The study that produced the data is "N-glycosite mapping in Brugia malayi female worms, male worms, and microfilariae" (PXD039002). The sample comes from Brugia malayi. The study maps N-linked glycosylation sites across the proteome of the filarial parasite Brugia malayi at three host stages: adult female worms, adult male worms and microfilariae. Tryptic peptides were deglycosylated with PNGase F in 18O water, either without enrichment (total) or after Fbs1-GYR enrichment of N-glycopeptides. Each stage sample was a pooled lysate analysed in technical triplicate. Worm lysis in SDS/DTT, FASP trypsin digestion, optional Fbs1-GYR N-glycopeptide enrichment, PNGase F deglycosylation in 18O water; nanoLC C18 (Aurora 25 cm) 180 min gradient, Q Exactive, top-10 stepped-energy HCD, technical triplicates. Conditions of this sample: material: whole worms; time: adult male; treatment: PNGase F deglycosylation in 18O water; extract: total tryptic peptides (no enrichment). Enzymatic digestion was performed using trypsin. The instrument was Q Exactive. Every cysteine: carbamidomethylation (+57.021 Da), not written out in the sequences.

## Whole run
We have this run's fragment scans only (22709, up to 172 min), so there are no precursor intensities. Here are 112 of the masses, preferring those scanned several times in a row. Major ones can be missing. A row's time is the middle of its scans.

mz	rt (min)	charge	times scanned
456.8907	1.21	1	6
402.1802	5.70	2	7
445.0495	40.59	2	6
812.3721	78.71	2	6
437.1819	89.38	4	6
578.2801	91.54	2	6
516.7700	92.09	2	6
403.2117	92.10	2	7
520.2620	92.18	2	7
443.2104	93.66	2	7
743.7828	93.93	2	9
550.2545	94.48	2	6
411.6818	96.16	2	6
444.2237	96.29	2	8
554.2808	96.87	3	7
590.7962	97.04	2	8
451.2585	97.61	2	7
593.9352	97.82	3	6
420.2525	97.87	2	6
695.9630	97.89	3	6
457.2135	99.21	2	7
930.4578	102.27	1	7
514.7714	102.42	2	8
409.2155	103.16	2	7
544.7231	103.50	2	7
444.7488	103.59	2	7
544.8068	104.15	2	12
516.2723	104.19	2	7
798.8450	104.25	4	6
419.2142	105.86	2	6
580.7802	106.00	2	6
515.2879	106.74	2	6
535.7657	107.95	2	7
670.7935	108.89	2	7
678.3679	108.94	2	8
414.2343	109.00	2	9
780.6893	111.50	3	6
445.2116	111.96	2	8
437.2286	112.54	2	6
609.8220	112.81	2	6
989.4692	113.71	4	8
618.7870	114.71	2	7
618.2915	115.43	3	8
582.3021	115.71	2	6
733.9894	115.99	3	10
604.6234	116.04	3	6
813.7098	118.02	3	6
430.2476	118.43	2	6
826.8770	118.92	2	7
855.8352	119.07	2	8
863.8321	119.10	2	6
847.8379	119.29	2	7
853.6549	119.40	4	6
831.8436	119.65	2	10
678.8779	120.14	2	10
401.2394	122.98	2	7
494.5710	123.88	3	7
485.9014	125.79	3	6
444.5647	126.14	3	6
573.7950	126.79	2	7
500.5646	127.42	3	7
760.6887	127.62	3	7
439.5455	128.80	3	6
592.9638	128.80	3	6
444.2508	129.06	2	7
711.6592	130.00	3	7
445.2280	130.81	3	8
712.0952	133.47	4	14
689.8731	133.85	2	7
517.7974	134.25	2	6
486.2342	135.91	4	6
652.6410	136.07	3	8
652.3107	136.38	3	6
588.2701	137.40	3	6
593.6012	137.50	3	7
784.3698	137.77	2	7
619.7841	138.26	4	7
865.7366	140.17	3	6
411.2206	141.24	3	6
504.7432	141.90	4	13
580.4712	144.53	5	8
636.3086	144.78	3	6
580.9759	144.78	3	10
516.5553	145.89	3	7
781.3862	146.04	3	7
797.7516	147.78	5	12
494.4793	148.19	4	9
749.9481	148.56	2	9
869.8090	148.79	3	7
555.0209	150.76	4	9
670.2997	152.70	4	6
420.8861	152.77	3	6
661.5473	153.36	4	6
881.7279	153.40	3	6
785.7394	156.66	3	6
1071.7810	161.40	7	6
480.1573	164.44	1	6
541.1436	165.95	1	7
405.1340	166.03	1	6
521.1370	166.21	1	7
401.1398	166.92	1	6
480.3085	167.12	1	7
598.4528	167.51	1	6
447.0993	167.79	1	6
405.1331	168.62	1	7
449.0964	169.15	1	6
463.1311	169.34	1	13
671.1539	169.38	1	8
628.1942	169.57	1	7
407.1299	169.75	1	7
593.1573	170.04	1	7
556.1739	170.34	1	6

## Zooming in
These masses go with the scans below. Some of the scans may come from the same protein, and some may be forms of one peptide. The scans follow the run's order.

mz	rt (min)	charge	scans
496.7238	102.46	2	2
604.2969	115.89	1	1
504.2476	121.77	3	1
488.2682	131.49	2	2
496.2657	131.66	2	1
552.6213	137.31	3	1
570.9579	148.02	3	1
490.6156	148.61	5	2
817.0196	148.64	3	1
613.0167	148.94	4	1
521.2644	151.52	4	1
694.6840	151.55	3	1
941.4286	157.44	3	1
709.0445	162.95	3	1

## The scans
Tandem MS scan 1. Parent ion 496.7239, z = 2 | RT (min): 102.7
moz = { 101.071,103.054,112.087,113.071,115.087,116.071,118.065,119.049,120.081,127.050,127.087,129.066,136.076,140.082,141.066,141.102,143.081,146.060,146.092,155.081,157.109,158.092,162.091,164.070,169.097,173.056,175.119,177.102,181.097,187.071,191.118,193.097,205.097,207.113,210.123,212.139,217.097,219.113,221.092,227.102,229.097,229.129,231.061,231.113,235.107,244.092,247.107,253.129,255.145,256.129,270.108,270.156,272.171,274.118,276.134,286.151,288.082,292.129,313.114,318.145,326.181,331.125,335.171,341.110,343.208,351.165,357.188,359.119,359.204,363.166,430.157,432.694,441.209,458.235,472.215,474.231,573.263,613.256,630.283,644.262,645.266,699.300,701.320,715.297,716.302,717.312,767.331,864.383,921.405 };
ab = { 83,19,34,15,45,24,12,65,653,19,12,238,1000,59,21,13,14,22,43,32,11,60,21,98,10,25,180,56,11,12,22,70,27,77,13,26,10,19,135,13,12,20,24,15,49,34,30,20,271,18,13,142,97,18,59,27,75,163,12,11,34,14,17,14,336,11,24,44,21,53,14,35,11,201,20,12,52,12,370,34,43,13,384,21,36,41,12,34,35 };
Assignments: none made
Peptide call: unknown

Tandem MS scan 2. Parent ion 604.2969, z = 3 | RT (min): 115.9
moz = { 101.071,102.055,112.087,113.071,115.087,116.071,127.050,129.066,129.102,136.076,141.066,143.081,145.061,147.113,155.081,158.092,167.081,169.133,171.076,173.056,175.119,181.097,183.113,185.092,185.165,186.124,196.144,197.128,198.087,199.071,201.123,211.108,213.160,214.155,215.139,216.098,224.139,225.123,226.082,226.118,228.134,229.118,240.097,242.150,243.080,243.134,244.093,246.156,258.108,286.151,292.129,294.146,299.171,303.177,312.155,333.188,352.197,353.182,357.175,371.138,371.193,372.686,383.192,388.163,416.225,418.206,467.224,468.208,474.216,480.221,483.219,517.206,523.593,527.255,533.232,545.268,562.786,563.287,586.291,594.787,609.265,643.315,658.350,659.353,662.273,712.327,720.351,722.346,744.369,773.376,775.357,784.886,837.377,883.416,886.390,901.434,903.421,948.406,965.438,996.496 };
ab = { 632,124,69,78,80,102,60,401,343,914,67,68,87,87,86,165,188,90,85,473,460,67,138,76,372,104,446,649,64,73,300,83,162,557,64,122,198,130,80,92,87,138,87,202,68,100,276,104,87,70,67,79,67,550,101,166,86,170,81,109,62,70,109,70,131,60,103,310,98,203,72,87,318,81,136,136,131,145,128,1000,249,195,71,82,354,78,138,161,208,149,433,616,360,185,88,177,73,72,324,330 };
Assignments: none made
Peptide call: unidentified
Several fragments fit a peptide of similar m/z: QIQDLEM[Oxidation]SAR (2+, m/z 603.79): y1 175.12, b2 242.15, y2 246.16, y3 333.19, y4 480.22, y5 609.27, y6 722.35, y7 837.38, y8 965.44

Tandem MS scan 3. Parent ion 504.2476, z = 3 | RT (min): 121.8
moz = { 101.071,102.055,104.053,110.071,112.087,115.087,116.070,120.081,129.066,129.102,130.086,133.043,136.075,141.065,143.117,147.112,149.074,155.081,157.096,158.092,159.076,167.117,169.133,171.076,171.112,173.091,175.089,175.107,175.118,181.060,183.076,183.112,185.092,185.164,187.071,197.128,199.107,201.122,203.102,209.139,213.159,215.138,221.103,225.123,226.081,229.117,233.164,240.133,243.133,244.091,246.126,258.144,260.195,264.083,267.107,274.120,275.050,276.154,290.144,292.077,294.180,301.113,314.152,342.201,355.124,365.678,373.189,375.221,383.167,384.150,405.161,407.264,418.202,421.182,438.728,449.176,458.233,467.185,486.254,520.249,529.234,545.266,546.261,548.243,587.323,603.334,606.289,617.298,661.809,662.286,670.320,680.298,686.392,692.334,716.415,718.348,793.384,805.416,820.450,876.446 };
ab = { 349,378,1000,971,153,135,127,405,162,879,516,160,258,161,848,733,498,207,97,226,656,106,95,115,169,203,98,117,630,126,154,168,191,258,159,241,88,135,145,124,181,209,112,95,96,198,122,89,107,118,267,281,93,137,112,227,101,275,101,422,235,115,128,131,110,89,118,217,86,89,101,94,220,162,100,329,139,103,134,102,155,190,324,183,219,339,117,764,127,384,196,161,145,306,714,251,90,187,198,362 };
Assignments:
101.07: imm(Q)
102.06: a1
110.07: imm(H)
112.09: imm(R-NH3)
158.09: y1-NH3
173.09: a2
175.12: y1
183.08: b2-H2O
290.14: y2
418.20: y3
449.18: b4-H2O
467.19: b4
529.23: y4-NH3
546.26: y4
548.24: b5-H2O
617.30: y5
662.29: b6-H2O
680.30: b6
718.35: y6
793.38: b7
Peptide call: EAEHVNITAQQDR
Conf.: confident, 99%

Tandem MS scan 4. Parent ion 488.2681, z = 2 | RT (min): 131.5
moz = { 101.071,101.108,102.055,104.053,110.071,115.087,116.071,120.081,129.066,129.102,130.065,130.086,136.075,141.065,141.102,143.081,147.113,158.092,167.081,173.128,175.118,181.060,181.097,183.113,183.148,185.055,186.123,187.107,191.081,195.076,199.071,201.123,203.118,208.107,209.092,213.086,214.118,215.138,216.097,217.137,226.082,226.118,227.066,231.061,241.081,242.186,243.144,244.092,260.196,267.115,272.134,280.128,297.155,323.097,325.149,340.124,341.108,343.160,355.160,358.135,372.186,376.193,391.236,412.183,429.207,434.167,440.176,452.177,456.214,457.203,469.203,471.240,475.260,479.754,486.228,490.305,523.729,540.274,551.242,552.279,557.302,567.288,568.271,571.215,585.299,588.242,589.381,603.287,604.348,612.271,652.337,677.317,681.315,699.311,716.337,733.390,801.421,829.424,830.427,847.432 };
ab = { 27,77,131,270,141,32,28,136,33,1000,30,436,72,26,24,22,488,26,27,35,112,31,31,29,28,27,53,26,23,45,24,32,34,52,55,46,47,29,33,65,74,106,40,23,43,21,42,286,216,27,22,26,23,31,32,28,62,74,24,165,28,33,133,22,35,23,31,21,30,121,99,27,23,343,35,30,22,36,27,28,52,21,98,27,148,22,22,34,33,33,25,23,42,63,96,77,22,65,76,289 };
Assignments:
101.11: a1
102.06: imm(E)
104.05: imm(M)
129.10: y1-H2O
130.09: y1-NH3
147.11: y1
186.12: internal-NV-CO
214.12: internal-NV
216.10: internal-NE-CO
226.08: internal-NE-H2O
226.12: b2-NH3
242.19: y2-H2O
243.14: b2
244.09: internal-NE
260.20: y2
325.15: internal-ENV-H2O
340.12: internal-NEN-H2O
343.16: internal-ENV
355.16: b3-NH3
358.14: internal-NEN
372.19: b3
391.24: y3
457.20: internal-NENV
469.20: b4-NH3
479.75: precursor-NH3^2
486.23: b4
490.31: y4
557.30: a5
567.29: b5-H2O
568.27: b5-NH3
585.30: b5
604.35: y5
699.31: b6-NH3
716.34: b6
733.39: y6
801.42: a7
829.42: b7
847.43: y7
Peptide call: KNENVMLK
Conf.: confident, 99%

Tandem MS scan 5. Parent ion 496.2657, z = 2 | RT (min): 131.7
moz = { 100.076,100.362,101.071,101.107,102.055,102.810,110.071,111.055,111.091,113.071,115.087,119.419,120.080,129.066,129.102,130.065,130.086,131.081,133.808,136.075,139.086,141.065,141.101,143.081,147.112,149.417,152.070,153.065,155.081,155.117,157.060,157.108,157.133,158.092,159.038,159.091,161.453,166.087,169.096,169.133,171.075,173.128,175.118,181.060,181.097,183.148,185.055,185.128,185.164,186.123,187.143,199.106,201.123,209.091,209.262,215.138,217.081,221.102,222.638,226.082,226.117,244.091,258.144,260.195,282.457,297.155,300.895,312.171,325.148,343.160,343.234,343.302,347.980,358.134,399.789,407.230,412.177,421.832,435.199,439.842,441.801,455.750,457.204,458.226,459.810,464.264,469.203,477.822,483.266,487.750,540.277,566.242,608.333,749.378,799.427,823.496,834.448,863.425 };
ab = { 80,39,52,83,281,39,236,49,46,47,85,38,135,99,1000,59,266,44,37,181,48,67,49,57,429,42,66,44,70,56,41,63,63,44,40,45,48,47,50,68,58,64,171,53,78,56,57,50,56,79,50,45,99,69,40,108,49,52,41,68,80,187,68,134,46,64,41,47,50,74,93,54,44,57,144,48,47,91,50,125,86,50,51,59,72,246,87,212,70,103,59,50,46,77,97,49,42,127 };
Relative to scan 4, this peptide measures about 16.00 Da heavier. Recurring here: that scan's y1 and y2. Moved by the same mass: scan 4's y3 to 407.23, y6 to 749.38, y7 to 863.43.
Assignments:
101.11: a1
102.06: imm(E)
129.10: y1-H2O
130.09: y1-NH3
147.11: y1
226.12: b2-NH3
260.20: y2
343.23: y3-CH4SO
407.23: y3
464.26: precursor-CH4SO^2
469.20: b4-NH3
487.75: precursor-NH3^2
749.38: y6
799.43: y7-CH4SO
863.43: y7
Peptide call: KNENVM[Oxidation]LK
Conf.: confident, 98%

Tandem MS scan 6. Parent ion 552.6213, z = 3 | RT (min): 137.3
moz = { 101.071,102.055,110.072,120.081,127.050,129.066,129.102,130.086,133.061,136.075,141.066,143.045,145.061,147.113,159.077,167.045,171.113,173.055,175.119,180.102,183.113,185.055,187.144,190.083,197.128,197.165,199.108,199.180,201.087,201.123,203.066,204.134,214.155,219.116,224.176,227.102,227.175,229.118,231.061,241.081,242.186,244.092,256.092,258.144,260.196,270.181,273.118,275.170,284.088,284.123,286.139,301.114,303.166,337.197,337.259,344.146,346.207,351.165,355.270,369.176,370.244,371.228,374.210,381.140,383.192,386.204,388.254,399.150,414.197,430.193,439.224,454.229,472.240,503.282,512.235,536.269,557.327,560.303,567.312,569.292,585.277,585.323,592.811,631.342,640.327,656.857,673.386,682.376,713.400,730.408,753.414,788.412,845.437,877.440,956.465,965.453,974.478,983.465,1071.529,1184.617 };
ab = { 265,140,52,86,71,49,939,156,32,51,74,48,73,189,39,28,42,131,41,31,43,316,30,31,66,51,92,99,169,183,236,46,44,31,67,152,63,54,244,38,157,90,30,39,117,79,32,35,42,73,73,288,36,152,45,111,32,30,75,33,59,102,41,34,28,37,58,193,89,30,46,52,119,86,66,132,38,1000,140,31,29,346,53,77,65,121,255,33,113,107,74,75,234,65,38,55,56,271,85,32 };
Assignments:
101.07: imm(Q)
102.06: imm(E)
129.10: y1-H2O
130.09: y1-NH3
145.06: internal-GD-CO
147.11: y1
171.11: internal-LG
173.06: internal-GD
199.11: internal-PE-CO
201.12: internal-DL-CO
203.07: a2
227.10: internal-PE
229.12: internal-DL
231.06: b2
242.19: y2-H2O
244.09: internal-DQ
260.20: y2
284.12: internal-PEG
286.14: internal-GDL
301.11: internal-GDQ
337.20: y6^2
344.15: b3
355.27: internal-LKL
370.24: y3-H2O
371.23: y3-NH3
388.25: y3
399.15: internal-PEGD
414.20: internal-LGDQ
454.23: b4-H2O
472.24: b4
503.28: y4
512.24: internal-PEGDL
536.27: y10^2
557.33: a5
560.30: y5
567.31: b5-H2O
585.32: b5
592.81: y11^2
656.86: y12^2
673.39: y6
682.38: b6
713.40: y13^2
788.41: y7
845.44: y8
956.47: y9-H2O
965.45: b9-H2O
974.48: y9
983.47: b9
1071.53: y10
1184.62: y11
Peptide call: DDLKLPEGDLGDQIK
Conf.: confident, 99%

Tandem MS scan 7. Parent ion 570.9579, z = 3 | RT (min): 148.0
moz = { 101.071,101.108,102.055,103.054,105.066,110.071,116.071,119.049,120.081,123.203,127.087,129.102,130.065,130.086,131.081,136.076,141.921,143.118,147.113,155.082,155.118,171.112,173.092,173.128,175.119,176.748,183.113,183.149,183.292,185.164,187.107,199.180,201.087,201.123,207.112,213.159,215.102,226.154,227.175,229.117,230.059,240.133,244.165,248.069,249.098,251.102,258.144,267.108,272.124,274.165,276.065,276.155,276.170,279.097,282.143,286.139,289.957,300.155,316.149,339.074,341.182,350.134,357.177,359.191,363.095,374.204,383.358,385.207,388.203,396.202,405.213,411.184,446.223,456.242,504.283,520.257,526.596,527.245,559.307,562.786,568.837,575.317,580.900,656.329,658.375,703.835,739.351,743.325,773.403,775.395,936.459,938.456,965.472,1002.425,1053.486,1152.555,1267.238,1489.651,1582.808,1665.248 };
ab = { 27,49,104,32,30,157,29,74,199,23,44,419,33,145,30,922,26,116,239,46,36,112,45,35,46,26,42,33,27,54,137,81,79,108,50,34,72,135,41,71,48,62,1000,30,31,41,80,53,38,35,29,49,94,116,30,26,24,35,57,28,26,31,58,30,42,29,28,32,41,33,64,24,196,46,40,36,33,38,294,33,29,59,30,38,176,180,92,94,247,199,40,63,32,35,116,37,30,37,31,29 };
Assignments:
101.11: imm(K)
102.06: imm(E)
120.08: imm(F)
129.10: y1-H2O
130.09: y1-NH3
136.08: imm(Y)
143.12: internal-VA-CO
147.11: y1
171.11: internal-VA
173.09: internal-AE-CO
173.13: internal-LS-CO
183.11: internal-LS-H2O
185.16: internal-VL-CO
201.09: internal-AE
201.12: internal-LS
213.16: internal-VL
215.10: y4-NH3^2
226.15: y2-H2O
229.12: internal-EV
240.13: internal-KE-H2O
244.17: y2
251.10: internal-YD-CO
258.14: internal-KE
272.12: internal-AEA
276.17: b2
279.10: internal-YD
282.14: internal-EVA-H2O
300.16: internal-EVA
316.15: internal-LSD
341.18: y3-H2O
350.13: internal-AYD
359.19: y3
388.20: b7^2
405.21: b3
446.22: y4
504.28: b4
527.25: b9^2
559.31: y5
575.32: b5
658.38: y6
773.40: y7
775.40: b7
936.46: y8
938.46: b8
1053.49: b9
1152.56: b10
Peptide call: FKEVAEAYDVLSDPK
Conf.: confident, 99%

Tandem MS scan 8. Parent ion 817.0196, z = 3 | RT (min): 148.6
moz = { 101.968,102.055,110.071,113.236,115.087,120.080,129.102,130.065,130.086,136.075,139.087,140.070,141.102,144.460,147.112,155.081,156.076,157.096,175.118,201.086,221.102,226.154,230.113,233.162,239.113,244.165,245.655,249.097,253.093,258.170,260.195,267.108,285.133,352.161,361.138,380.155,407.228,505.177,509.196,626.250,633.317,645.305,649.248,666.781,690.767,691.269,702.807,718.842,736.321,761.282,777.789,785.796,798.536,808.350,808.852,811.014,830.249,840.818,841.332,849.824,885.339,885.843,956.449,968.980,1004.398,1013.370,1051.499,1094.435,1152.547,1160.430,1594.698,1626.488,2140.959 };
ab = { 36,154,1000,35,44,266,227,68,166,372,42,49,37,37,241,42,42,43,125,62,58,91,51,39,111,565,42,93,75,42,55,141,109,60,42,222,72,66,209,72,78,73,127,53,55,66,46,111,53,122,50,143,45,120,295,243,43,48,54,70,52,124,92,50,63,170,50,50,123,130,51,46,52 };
Assignments:
102.06: imm(E)
110.07: imm(H)
120.08: imm(F)
129.10: y1-H2O
130.09: y1-NH3
136.08: imm(Y)
147.11: y1
221.10: internal-HT-H2O
226.15: y2-H2O
239.11: internal-HT
244.17: y2
249.10: internal-EH-H2O
253.09: internal-HD
267.11: internal-EH
285.13: internal-FH
352.16: a3
380.16: b3
407.23: y3
505.18: internal-HDHD
509.20: b4
645.31: y13^2
649.25: b10^2
690.77: b11-H2O^2
691.27: b11-H2O^2+i
718.84: y14^2
736.32: y20^3
761.28: b6
785.80: b13^2
811.01: precursor-H2O^3
840.82: b15-H2O^2
849.82: b15^2
885.34: b16^2
1013.37: b8
1051.50: y11
1094.44: b20-H2O^2
1152.55: y12
1160.43: b9
Peptide call: [Acetyl]-AEHEHDHDFHTGDAGAATTYPK
Conf.: confident, 99%

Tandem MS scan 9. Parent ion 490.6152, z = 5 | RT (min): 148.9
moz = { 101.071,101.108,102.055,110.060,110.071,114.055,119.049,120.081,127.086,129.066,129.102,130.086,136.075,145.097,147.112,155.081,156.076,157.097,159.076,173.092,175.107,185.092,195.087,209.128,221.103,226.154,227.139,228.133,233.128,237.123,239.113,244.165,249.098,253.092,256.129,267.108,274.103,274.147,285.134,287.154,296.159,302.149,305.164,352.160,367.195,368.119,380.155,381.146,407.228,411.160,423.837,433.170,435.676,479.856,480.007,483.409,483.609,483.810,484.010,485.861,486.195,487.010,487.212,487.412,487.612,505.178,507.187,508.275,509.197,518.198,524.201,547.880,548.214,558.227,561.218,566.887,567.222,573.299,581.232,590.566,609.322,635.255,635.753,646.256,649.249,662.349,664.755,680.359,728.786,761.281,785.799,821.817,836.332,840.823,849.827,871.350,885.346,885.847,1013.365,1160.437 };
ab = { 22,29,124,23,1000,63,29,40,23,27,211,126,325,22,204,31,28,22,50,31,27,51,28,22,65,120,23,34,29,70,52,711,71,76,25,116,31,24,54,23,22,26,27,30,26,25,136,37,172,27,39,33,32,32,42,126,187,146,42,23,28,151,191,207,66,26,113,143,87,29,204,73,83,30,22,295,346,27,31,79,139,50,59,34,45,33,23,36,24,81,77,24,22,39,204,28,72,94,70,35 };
Same neutral mass as scan 8, in a different charge state and at about the same time. Shared peaks include that scan's b9, b10^2, b13^2, b15^2, b16^2, y1, y2 and y3.
Assignments:
101.07: internal-AG-CO
101.11: imm(K)
102.06: imm(E)
110.07: imm(H)
114.06: b1
120.08: imm(F)
129.07: internal-AG
129.10: y1-H2O
130.09: y1-NH3
136.08: imm(Y)
145.10: internal-AT-CO
147.11: y1
155.08: internal-AT-H2O
159.08: internal-TG
173.09: internal-AT
221.10: internal-HT-H2O
226.15: y2-H2O
227.14: y2-NH3
239.11: internal-HT
244.17: y2
249.10: internal-EH-H2O
253.09: internal-HD
267.11: internal-EH
274.10: internal-TGD
285.13: internal-FH
296.16: y5-H2O^2
305.16: y5^2
352.16: a3
367.20: y7-H2O^2
368.12: internal-DHD
380.16: b3
381.15: b6^2
407.23: y3
411.16: internal-HTGD
433.17: b10^3
485.86: b12^3
486.20: b12^3+i
487.01: precursor-H2O^5
487.21: precursor-NH3^5
487.41: precursor-NH3^5+i
487.61: precursor-NH3^5+2i
505.18: internal-HDHD
507.19: b8^2
508.28: y4
509.20: b4
524.20: b13^3
547.88: b14^3
548.21: b14^3+i
566.89: b15^3
567.22: b15^3+i
590.57: b16^3
609.32: y5
646.26: b5
649.25: b10^2
662.35: y6-H2O
680.36: y6
761.28: b6
785.80: b13^2
840.82: b15-H2O^2
849.83: b15^2
885.35: b16^2
885.85: b16^2+i
1013.37: b8
1160.44: b9
Peptide call: [Acetyl]-AEHEHDHDFHTGDAGAATTYPK
Conf.: confident, 99%

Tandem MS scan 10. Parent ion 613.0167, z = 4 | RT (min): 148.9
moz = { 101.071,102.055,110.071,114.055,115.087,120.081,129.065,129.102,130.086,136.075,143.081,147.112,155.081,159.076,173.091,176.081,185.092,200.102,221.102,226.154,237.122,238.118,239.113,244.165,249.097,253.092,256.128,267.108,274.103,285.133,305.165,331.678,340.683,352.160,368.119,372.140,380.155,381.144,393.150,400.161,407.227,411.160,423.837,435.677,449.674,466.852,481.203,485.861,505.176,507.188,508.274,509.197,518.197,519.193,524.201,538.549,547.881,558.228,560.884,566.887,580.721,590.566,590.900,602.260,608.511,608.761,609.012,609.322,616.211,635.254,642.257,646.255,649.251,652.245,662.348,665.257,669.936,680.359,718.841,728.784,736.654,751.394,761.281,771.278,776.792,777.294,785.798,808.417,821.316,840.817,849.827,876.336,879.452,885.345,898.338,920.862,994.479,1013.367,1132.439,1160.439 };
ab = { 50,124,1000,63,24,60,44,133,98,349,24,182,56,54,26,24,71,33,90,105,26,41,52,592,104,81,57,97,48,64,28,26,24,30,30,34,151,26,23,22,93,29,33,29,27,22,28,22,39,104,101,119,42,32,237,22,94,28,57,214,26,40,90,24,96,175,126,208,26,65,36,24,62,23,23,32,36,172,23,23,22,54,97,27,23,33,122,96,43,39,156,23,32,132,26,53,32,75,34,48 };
Same neutral mass as scan 8, at another charge and at about the same time. The peaks in common include that scan's b10^2, b13^2, b15^2, b16^2, y1, y2, y3 and y14^2.
Assignments:
101.07: internal-AG-CO
102.06: imm(E)
110.07: imm(H)
114.06: b1
115.09: internal-AA-CO
120.08: imm(F)
129.07: internal-AG
129.10: y1-H2O
130.09: y1-NH3
136.08: imm(Y)
143.08: internal-AA
147.11: y1
155.08: internal-AT-H2O
159.08: internal-TG
173.09: internal-AT
200.10: internal-AGA
221.10: internal-HT-H2O
226.15: y2-H2O
239.11: internal-HT
244.17: y2
249.10: internal-EH-H2O
253.09: internal-HD
267.11: internal-EH
274.10: internal-TGD
285.13: internal-FH
305.17: y5^2
331.68: y6-H2O^2
340.68: y6^2
352.16: a3
368.12: internal-DHD
372.14: b6-H2O^2
380.16: b3
381.14: b6^2
400.16: internal-HDF
407.23: y3
411.16: internal-HTGD
449.67: b7^2
466.85: b11^3
481.20: a4
485.86: b12^3
505.18: internal-HDHD
507.19: b8^2
508.27: y4
509.20: b4
519.19: internal-HEHD
524.20: b13^3
547.88: b14^3
566.89: b15^3
580.72: b9^2
590.57: b16^3
608.51: precursor-H2O^4
608.76: precursor-NH3^4
609.01: precursor-NH3^4+i
609.32: y5
646.26: b5
649.25: b10^2
662.35: y6-H2O
680.36: y6
718.84: y14^2
751.39: y7
761.28: b6
776.79: b13-H2O^2
777.29: b13-H2O^2+i
785.80: b13^2
808.42: y8
821.32: b14^2
840.82: b15-H2O^2
849.83: b15^2
876.34: b16-H2O^2
879.45: y9
885.35: b16^2
898.34: b7
920.86: b17^2
994.48: y10
1013.37: b8
1132.44: a9
1160.44: b9
Peptide call: [Acetyl]-AEHEHDHDFHTGDAGAATTYPK
Conf.: confident, 99%

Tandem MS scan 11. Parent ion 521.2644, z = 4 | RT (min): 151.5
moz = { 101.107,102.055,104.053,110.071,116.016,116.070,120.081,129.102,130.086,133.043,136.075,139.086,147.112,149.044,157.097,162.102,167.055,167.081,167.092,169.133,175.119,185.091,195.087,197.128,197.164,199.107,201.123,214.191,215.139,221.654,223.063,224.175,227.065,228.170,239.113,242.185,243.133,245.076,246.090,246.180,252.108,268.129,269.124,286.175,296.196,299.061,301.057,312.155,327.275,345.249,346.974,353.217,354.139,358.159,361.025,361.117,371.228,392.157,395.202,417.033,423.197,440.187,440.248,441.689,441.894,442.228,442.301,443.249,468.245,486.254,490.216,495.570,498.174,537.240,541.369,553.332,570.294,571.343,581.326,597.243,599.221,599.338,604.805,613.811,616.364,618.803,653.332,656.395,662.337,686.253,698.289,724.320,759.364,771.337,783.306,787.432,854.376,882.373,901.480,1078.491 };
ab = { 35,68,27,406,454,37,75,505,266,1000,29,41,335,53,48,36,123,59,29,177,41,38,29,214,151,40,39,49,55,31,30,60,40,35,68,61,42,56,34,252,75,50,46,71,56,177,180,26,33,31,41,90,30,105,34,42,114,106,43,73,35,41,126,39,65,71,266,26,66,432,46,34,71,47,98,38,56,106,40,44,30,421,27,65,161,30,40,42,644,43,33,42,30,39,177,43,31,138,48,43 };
Assignments:
101.11: a1
102.06: imm(E)
104.05: imm(M)
110.07: imm(H)
129.10: y1-H2O
130.09: y1-NH3
133.04: imm(C(cam))
147.11: y1
214.19: a2
221.65: y4^2
224.18: b2-H2O
228.17: y2-H2O
242.19: b2
246.18: y2
296.20: internal-VPV
312.16: internal-DVP
345.25: y3
353.22: b3-H2O
358.16: internal-LED
361.12: internal-NMD
371.23: b3
423.20: internal-PSTH
440.19: internal-STHN
441.89: y12^3
442.23: y12^3+i
442.30: y4
468.25: b4-H2O
486.25: b4
498.17: internal-HNMD
537.24: internal-PSTHN
541.37: y5
570.29: y10^2
571.34: a5
581.33: b5-H2O
599.34: b5
604.81: y11-H2O^2
613.81: y11^2
653.33: y12-H2O^2
656.40: y6
662.34: y12^2
759.36: b6
771.34: b13^2
787.43: y7
901.48: y8
Peptide call: KLEDICPSTHNMDVPVVK
Conf.: confident, 99%

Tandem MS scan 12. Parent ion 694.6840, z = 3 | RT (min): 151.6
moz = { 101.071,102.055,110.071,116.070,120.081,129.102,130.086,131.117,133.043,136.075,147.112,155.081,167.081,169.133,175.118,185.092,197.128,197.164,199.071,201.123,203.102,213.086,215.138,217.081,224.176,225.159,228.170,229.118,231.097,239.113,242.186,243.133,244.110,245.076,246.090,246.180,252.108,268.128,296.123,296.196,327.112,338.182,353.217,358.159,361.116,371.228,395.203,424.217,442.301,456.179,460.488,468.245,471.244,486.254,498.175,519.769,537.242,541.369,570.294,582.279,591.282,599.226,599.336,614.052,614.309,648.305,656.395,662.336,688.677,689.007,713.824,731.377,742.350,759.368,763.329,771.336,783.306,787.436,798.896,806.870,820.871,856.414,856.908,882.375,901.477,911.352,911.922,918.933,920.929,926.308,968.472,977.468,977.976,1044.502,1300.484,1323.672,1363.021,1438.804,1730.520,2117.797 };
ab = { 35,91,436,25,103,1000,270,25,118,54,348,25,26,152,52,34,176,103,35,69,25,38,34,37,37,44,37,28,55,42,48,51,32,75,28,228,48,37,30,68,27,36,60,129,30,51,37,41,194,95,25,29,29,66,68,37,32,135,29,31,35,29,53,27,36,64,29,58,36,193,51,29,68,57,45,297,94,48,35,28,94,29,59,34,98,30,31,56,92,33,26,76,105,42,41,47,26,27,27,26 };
Same neutral mass as scan 11, in a different charge state and at about the same time. The peaks in common include that scan's y2, y4, y5, y6, y7, y8, y10^2 and y12^2.
Assignments:
102.06: imm(E)
110.07: imm(H)
129.10: y1-H2O
130.09: y1-NH3
133.04: imm(C(cam))
147.11: y1
167.08: internal-PS-H2O
169.13: internal-VP-CO
185.09: internal-PS
197.13: internal-VP
201.12: internal-DI-CO
215.14: internal-LE-CO
217.08: internal-ED-CO
224.18: b2-H2O
225.16: b2-NH3
228.17: y2-H2O
229.12: internal-DI
239.11: internal-TH
242.19: b2
243.13: internal-LE
245.08: internal-ED
246.09: internal-NM
246.18: y2
252.11: internal-HN
296.20: internal-VPV
353.22: b3-H2O
358.16: internal-LED
361.12: internal-NMD
371.23: b3
442.30: y4
468.25: b4-H2O
471.24: internal-LEDI
486.25: b4
498.18: internal-HNMD
519.77: y9^2
537.24: internal-PSTHN
541.37: y5
570.29: y10^2
582.28: b10-H2O^2
591.28: b10^2
599.34: b5
648.31: b11^2
656.40: y6
662.34: y12^2
688.68: precursor-H2O^3
689.01: precursor-NH3^3
713.82: b12^2
731.38: a6
742.35: y13^2
759.37: b6
771.34: b13^2
787.44: y7
798.90: y14^2
820.87: b14^2
856.41: b7
901.48: y8
911.92: y16-H2O^2
918.93: b16^2
920.93: y16^2
968.47: b17^2
977.47: y17^2
977.98: y17^2+i
1044.50: b9
1323.67: y12
Peptide call: KLEDICPSTHNMDVPVVK
Conf.: confident, 99%

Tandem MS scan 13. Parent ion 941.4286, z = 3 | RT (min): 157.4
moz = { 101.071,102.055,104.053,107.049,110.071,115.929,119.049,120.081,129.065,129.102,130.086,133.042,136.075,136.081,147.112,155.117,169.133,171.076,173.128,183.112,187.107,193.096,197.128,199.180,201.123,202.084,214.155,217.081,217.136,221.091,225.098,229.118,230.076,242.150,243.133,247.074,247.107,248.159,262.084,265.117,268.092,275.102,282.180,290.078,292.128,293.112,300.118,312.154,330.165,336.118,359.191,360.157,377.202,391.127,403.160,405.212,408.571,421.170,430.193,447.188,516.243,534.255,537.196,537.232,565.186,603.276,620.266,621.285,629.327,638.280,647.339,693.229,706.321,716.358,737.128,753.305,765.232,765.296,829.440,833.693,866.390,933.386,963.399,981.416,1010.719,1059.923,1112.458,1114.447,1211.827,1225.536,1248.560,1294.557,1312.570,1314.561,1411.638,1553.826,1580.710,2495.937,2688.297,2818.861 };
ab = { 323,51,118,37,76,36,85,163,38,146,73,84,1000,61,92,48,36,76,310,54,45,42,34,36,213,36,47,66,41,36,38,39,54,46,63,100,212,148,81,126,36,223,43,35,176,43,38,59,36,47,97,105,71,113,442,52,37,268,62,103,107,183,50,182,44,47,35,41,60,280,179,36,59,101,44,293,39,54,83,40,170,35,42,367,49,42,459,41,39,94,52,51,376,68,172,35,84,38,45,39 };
Assignments:
101.07: imm(Q)
102.06: a1
104.05: imm(M)
129.10: y1-H2O
130.09: y1-NH3
133.04: imm(C(cam))
136.08: imm(Y)
147.11: y1
173.13: internal-LS-CO
183.11: internal-LS-H2O
187.11: internal-VS
193.10: internal-GY-CO
201.12: internal-LS
202.08: internal-ND-CO
214.16: internal-QL-CO
217.08: internal-DT
221.09: internal-GY
229.12: internal-DL
230.08: internal-ND
242.15: internal-QL
247.07: internal-MD
248.16: y2
262.08: internal-TC
265.12: a2
275.10: b2-H2O
290.08: internal-CE
292.13: internal-YQ
293.11: b2
312.15: internal-LDT-H2O
330.17: internal-LDT
336.12: internal-DGY
359.19: y3-H2O
360.16: internal-LMD
377.20: y3
391.13: internal-TCE
403.16: b3-H2O
405.21: internal-YQL
421.17: b3
430.19: internal-SIND
447.19: internal-SLMD
516.24: b4-H2O
534.26: b4
537.23: y4
620.27: y5-H2O
629.33: b5-H2O
638.28: y5
647.34: b5
706.32: y12^2
716.36: b6-H2O
753.31: y6
829.44: b7-H2O
866.39: y7
963.40: y8-H2O
981.42: y8
1112.46: y9
1225.54: y10
1248.56: b11
1294.56: y11-H2O
1312.57: y11
1411.64: b12
1580.71: b14-NH3
Peptide call: EYQLLSINDDGYVSLMDLDTCETK
Conf.: confident, 99%

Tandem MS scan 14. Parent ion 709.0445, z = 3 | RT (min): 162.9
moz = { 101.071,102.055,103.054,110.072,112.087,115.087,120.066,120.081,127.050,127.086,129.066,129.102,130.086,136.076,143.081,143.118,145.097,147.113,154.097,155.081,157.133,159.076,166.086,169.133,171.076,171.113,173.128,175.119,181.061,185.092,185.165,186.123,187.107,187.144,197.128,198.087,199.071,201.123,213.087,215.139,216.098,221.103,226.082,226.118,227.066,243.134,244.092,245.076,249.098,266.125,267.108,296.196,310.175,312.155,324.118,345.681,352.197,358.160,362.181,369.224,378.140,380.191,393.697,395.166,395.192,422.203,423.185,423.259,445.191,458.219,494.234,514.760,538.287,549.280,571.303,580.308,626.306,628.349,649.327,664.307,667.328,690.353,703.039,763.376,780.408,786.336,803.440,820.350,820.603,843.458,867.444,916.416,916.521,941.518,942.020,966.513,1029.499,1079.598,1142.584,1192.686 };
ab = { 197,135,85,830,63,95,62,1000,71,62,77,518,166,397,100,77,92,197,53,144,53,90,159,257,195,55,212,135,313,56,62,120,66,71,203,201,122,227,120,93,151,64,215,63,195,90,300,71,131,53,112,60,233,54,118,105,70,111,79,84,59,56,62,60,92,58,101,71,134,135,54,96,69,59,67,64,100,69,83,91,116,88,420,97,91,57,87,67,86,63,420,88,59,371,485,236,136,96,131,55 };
Assignments:
101.07: a1
102.06: imm(E)
110.07: imm(H)
129.10: y1-H2O
130.09: y1-NH3
136.08: imm(Y)
147.11: y1
169.13: internal-PV-CO
173.13: internal-SL-CO
185.09: internal-DP-CO
187.11: internal-VS
197.13: internal-PV
201.12: internal-SL
213.09: internal-DP
215.14: internal-EL-CO
216.10: a2
226.08: b2-H2O
227.07: b2-NH3
243.13: internal-EL
244.09: b2
245.08: internal-ED
249.10: internal-HE-H2O
266.13: internal-QH
267.11: internal-HE
296.20: internal-PVV
310.18: y2
312.16: internal-DPV
324.12: b3-NH3
358.16: internal-LED
362.18: internal-HEL-H2O
380.19: internal-HEL
393.70: b7-H2O^2
395.17: internal-QHE
422.20: b4-H2O
423.19: b4-NH3
423.26: y3
445.19: internal-SLED
458.22: b8-H2O^2
494.23: internal-VQHE
514.76: b9-H2O^2
538.29: y4
571.30: b10-H2O^2
580.31: b10^2
649.33: b6-H2O
667.33: y5
690.35: internal-PVVQHE
703.04: precursor-H2O^3
780.41: y6
843.46: y14^2
867.44: y7
916.42: b8-NH3
941.52: y16^2
942.02: y16^2+i
966.51: y8
1029.50: b9-NH3
1079.60: y9
1142.58: b10-NH3
1192.69: y10
Peptide call: QDPVVQHELLVSLEDIYK
Conf.: confident, 99%

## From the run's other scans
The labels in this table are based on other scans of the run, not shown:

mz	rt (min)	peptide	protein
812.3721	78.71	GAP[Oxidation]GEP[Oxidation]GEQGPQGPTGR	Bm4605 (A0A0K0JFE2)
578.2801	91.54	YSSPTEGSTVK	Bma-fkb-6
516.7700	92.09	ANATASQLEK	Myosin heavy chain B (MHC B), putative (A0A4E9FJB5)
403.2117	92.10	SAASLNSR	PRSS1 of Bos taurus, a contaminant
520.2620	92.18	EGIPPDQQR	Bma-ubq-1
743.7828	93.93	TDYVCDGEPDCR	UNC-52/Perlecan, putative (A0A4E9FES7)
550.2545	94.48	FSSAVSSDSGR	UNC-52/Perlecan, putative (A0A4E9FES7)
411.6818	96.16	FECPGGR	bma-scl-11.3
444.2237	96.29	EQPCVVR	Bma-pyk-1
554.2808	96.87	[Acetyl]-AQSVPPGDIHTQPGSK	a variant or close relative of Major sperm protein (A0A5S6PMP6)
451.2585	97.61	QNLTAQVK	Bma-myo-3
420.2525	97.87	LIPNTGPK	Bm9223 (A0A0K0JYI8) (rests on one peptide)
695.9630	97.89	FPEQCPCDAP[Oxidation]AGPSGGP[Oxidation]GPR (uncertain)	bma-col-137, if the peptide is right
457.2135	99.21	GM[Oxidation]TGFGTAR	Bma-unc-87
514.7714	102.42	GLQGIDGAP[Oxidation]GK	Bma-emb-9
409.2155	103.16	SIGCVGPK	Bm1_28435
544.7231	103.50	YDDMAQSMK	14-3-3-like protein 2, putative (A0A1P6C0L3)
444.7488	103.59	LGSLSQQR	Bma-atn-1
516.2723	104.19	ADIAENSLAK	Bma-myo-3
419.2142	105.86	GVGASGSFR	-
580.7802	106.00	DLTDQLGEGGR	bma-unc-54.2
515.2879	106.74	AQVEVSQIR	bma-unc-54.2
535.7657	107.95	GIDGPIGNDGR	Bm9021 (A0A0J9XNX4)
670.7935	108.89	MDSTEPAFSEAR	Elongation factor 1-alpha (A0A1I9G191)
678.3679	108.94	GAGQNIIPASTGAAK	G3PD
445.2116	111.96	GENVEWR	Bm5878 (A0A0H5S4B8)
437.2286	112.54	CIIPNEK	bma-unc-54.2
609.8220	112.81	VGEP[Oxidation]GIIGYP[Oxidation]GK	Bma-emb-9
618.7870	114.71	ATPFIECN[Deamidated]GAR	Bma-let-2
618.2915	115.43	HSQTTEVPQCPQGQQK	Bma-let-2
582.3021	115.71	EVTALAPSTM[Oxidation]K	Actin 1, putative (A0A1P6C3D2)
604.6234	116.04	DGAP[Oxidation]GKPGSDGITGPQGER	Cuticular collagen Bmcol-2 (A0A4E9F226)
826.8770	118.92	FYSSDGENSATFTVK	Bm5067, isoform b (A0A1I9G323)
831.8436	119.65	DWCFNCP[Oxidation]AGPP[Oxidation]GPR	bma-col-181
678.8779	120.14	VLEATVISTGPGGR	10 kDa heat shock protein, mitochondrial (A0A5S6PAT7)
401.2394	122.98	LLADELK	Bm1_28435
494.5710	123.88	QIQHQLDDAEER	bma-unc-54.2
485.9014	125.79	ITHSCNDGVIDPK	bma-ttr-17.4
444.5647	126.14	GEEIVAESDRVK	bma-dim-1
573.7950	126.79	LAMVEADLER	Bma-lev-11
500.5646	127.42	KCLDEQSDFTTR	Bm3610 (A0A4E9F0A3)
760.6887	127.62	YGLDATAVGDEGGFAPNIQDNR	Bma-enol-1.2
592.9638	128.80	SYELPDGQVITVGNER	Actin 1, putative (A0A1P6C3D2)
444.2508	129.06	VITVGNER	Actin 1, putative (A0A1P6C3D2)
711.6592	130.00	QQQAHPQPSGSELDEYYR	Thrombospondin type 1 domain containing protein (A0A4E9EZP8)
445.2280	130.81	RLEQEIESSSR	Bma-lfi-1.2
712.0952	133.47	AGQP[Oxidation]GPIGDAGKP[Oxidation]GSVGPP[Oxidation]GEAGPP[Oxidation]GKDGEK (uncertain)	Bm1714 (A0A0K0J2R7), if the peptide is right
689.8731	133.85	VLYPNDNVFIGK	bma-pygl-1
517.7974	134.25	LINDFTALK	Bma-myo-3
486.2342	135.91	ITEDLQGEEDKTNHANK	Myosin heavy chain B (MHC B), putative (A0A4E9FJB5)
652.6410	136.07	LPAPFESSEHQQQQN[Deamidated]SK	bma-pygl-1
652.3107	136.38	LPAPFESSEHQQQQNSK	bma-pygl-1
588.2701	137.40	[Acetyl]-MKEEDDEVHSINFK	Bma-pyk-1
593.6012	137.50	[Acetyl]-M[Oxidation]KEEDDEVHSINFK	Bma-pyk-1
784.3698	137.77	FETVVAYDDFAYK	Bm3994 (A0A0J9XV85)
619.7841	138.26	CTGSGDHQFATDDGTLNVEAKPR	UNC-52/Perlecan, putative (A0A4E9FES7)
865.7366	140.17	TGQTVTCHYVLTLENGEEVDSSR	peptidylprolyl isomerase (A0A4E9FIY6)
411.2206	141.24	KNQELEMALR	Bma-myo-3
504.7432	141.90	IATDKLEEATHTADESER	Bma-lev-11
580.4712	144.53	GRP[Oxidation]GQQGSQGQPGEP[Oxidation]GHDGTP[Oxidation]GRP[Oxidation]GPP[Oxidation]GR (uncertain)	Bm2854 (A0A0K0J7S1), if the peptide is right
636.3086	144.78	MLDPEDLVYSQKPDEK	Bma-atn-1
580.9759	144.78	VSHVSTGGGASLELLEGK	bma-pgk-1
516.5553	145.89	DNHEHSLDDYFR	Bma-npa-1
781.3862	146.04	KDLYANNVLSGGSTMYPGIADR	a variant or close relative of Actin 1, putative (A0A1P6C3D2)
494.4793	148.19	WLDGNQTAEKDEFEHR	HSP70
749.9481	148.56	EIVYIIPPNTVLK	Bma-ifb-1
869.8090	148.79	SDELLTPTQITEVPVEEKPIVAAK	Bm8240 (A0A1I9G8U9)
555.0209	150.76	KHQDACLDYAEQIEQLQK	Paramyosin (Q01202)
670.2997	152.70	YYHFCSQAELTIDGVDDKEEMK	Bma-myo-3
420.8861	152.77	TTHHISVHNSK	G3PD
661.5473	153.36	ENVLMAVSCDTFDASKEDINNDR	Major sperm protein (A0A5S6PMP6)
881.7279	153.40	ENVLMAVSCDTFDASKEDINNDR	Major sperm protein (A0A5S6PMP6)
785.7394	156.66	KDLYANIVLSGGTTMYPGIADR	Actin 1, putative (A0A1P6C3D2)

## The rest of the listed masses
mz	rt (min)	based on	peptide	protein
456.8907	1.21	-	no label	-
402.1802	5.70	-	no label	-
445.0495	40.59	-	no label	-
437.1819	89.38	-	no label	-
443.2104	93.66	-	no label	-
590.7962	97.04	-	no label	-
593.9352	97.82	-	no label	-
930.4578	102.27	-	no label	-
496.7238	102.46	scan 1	no label	-
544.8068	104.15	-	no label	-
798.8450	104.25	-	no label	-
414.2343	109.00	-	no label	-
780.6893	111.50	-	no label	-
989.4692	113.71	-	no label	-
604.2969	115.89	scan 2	no label	-
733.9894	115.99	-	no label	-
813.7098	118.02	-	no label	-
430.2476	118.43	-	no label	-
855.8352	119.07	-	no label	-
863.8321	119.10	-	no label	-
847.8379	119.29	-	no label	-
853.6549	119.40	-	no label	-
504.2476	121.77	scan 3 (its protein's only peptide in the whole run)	EAEHVNITAQQDR	bma-cul-2 (rests on one peptide)
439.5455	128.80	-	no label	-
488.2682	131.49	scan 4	KNENVMLK	Eukaryotic translation initiation factor 5A (A0A0I9R327)
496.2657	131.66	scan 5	KNENVM[Oxidation]LK	Eukaryotic translation initiation factor 5A (A0A0I9R327)
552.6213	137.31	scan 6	DDLKLPEGDLGDQIK	Eukaryotic translation initiation factor 5A (A0A0I9R327)
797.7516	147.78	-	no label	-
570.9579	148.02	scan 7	FKEVAEAYDVLSDPK	Bma-dnj-13
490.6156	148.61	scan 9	[Acetyl]-AEHEHDHDFHTGDAGAATTYPK	Eukaryotic translation initiation factor 5A (A0A0I9R327)
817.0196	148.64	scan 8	[Acetyl]-AEHEHDHDFHTGDAGAATTYPK	Eukaryotic translation initiation factor 5A (A0A0I9R327)
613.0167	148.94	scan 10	[Acetyl]-AEHEHDHDFHTGDAGAATTYPK	Eukaryotic translation initiation factor 5A (A0A0I9R327)
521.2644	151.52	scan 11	KLEDICPSTHNMDVPVVK	Eukaryotic translation initiation factor 5A (A0A0I9R327)
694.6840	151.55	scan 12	KLEDICPSTHNMDVPVVK	Eukaryotic translation initiation factor 5A (A0A0I9R327)
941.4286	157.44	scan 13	EYQLLSINDDGYVSLMDLDTCETK	Eukaryotic translation initiation factor 5A (A0A0I9R327)
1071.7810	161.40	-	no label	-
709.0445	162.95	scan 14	QDPVVQHELLVSLEDIYK	Bma-dnj-13
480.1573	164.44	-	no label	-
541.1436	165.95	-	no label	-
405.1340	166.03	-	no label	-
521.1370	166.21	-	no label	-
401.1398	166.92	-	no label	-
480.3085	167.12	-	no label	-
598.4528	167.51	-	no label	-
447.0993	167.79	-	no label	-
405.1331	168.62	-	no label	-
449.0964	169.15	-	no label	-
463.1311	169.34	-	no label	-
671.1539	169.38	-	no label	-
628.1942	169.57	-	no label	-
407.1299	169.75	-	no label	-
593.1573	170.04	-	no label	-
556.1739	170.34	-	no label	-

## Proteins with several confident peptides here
- Scans 4, 5, 6, 8, 9, 10, 11, 12 and 13: 5 peptides of Eukaryotic translation initiation factor 5A (Bm14036, A0A0I9R327). These scans cover residues 2-23, 30-37, 71-88 and 91-129 of its 164 residues.
- Scans 7 and 14: 2 peptides of DnaJ homolog subfamily B member 13 (Bma-dnj-13, A0A0J9XYB9). These scans cover residues 45-59 and 153-170 of its 333 residues.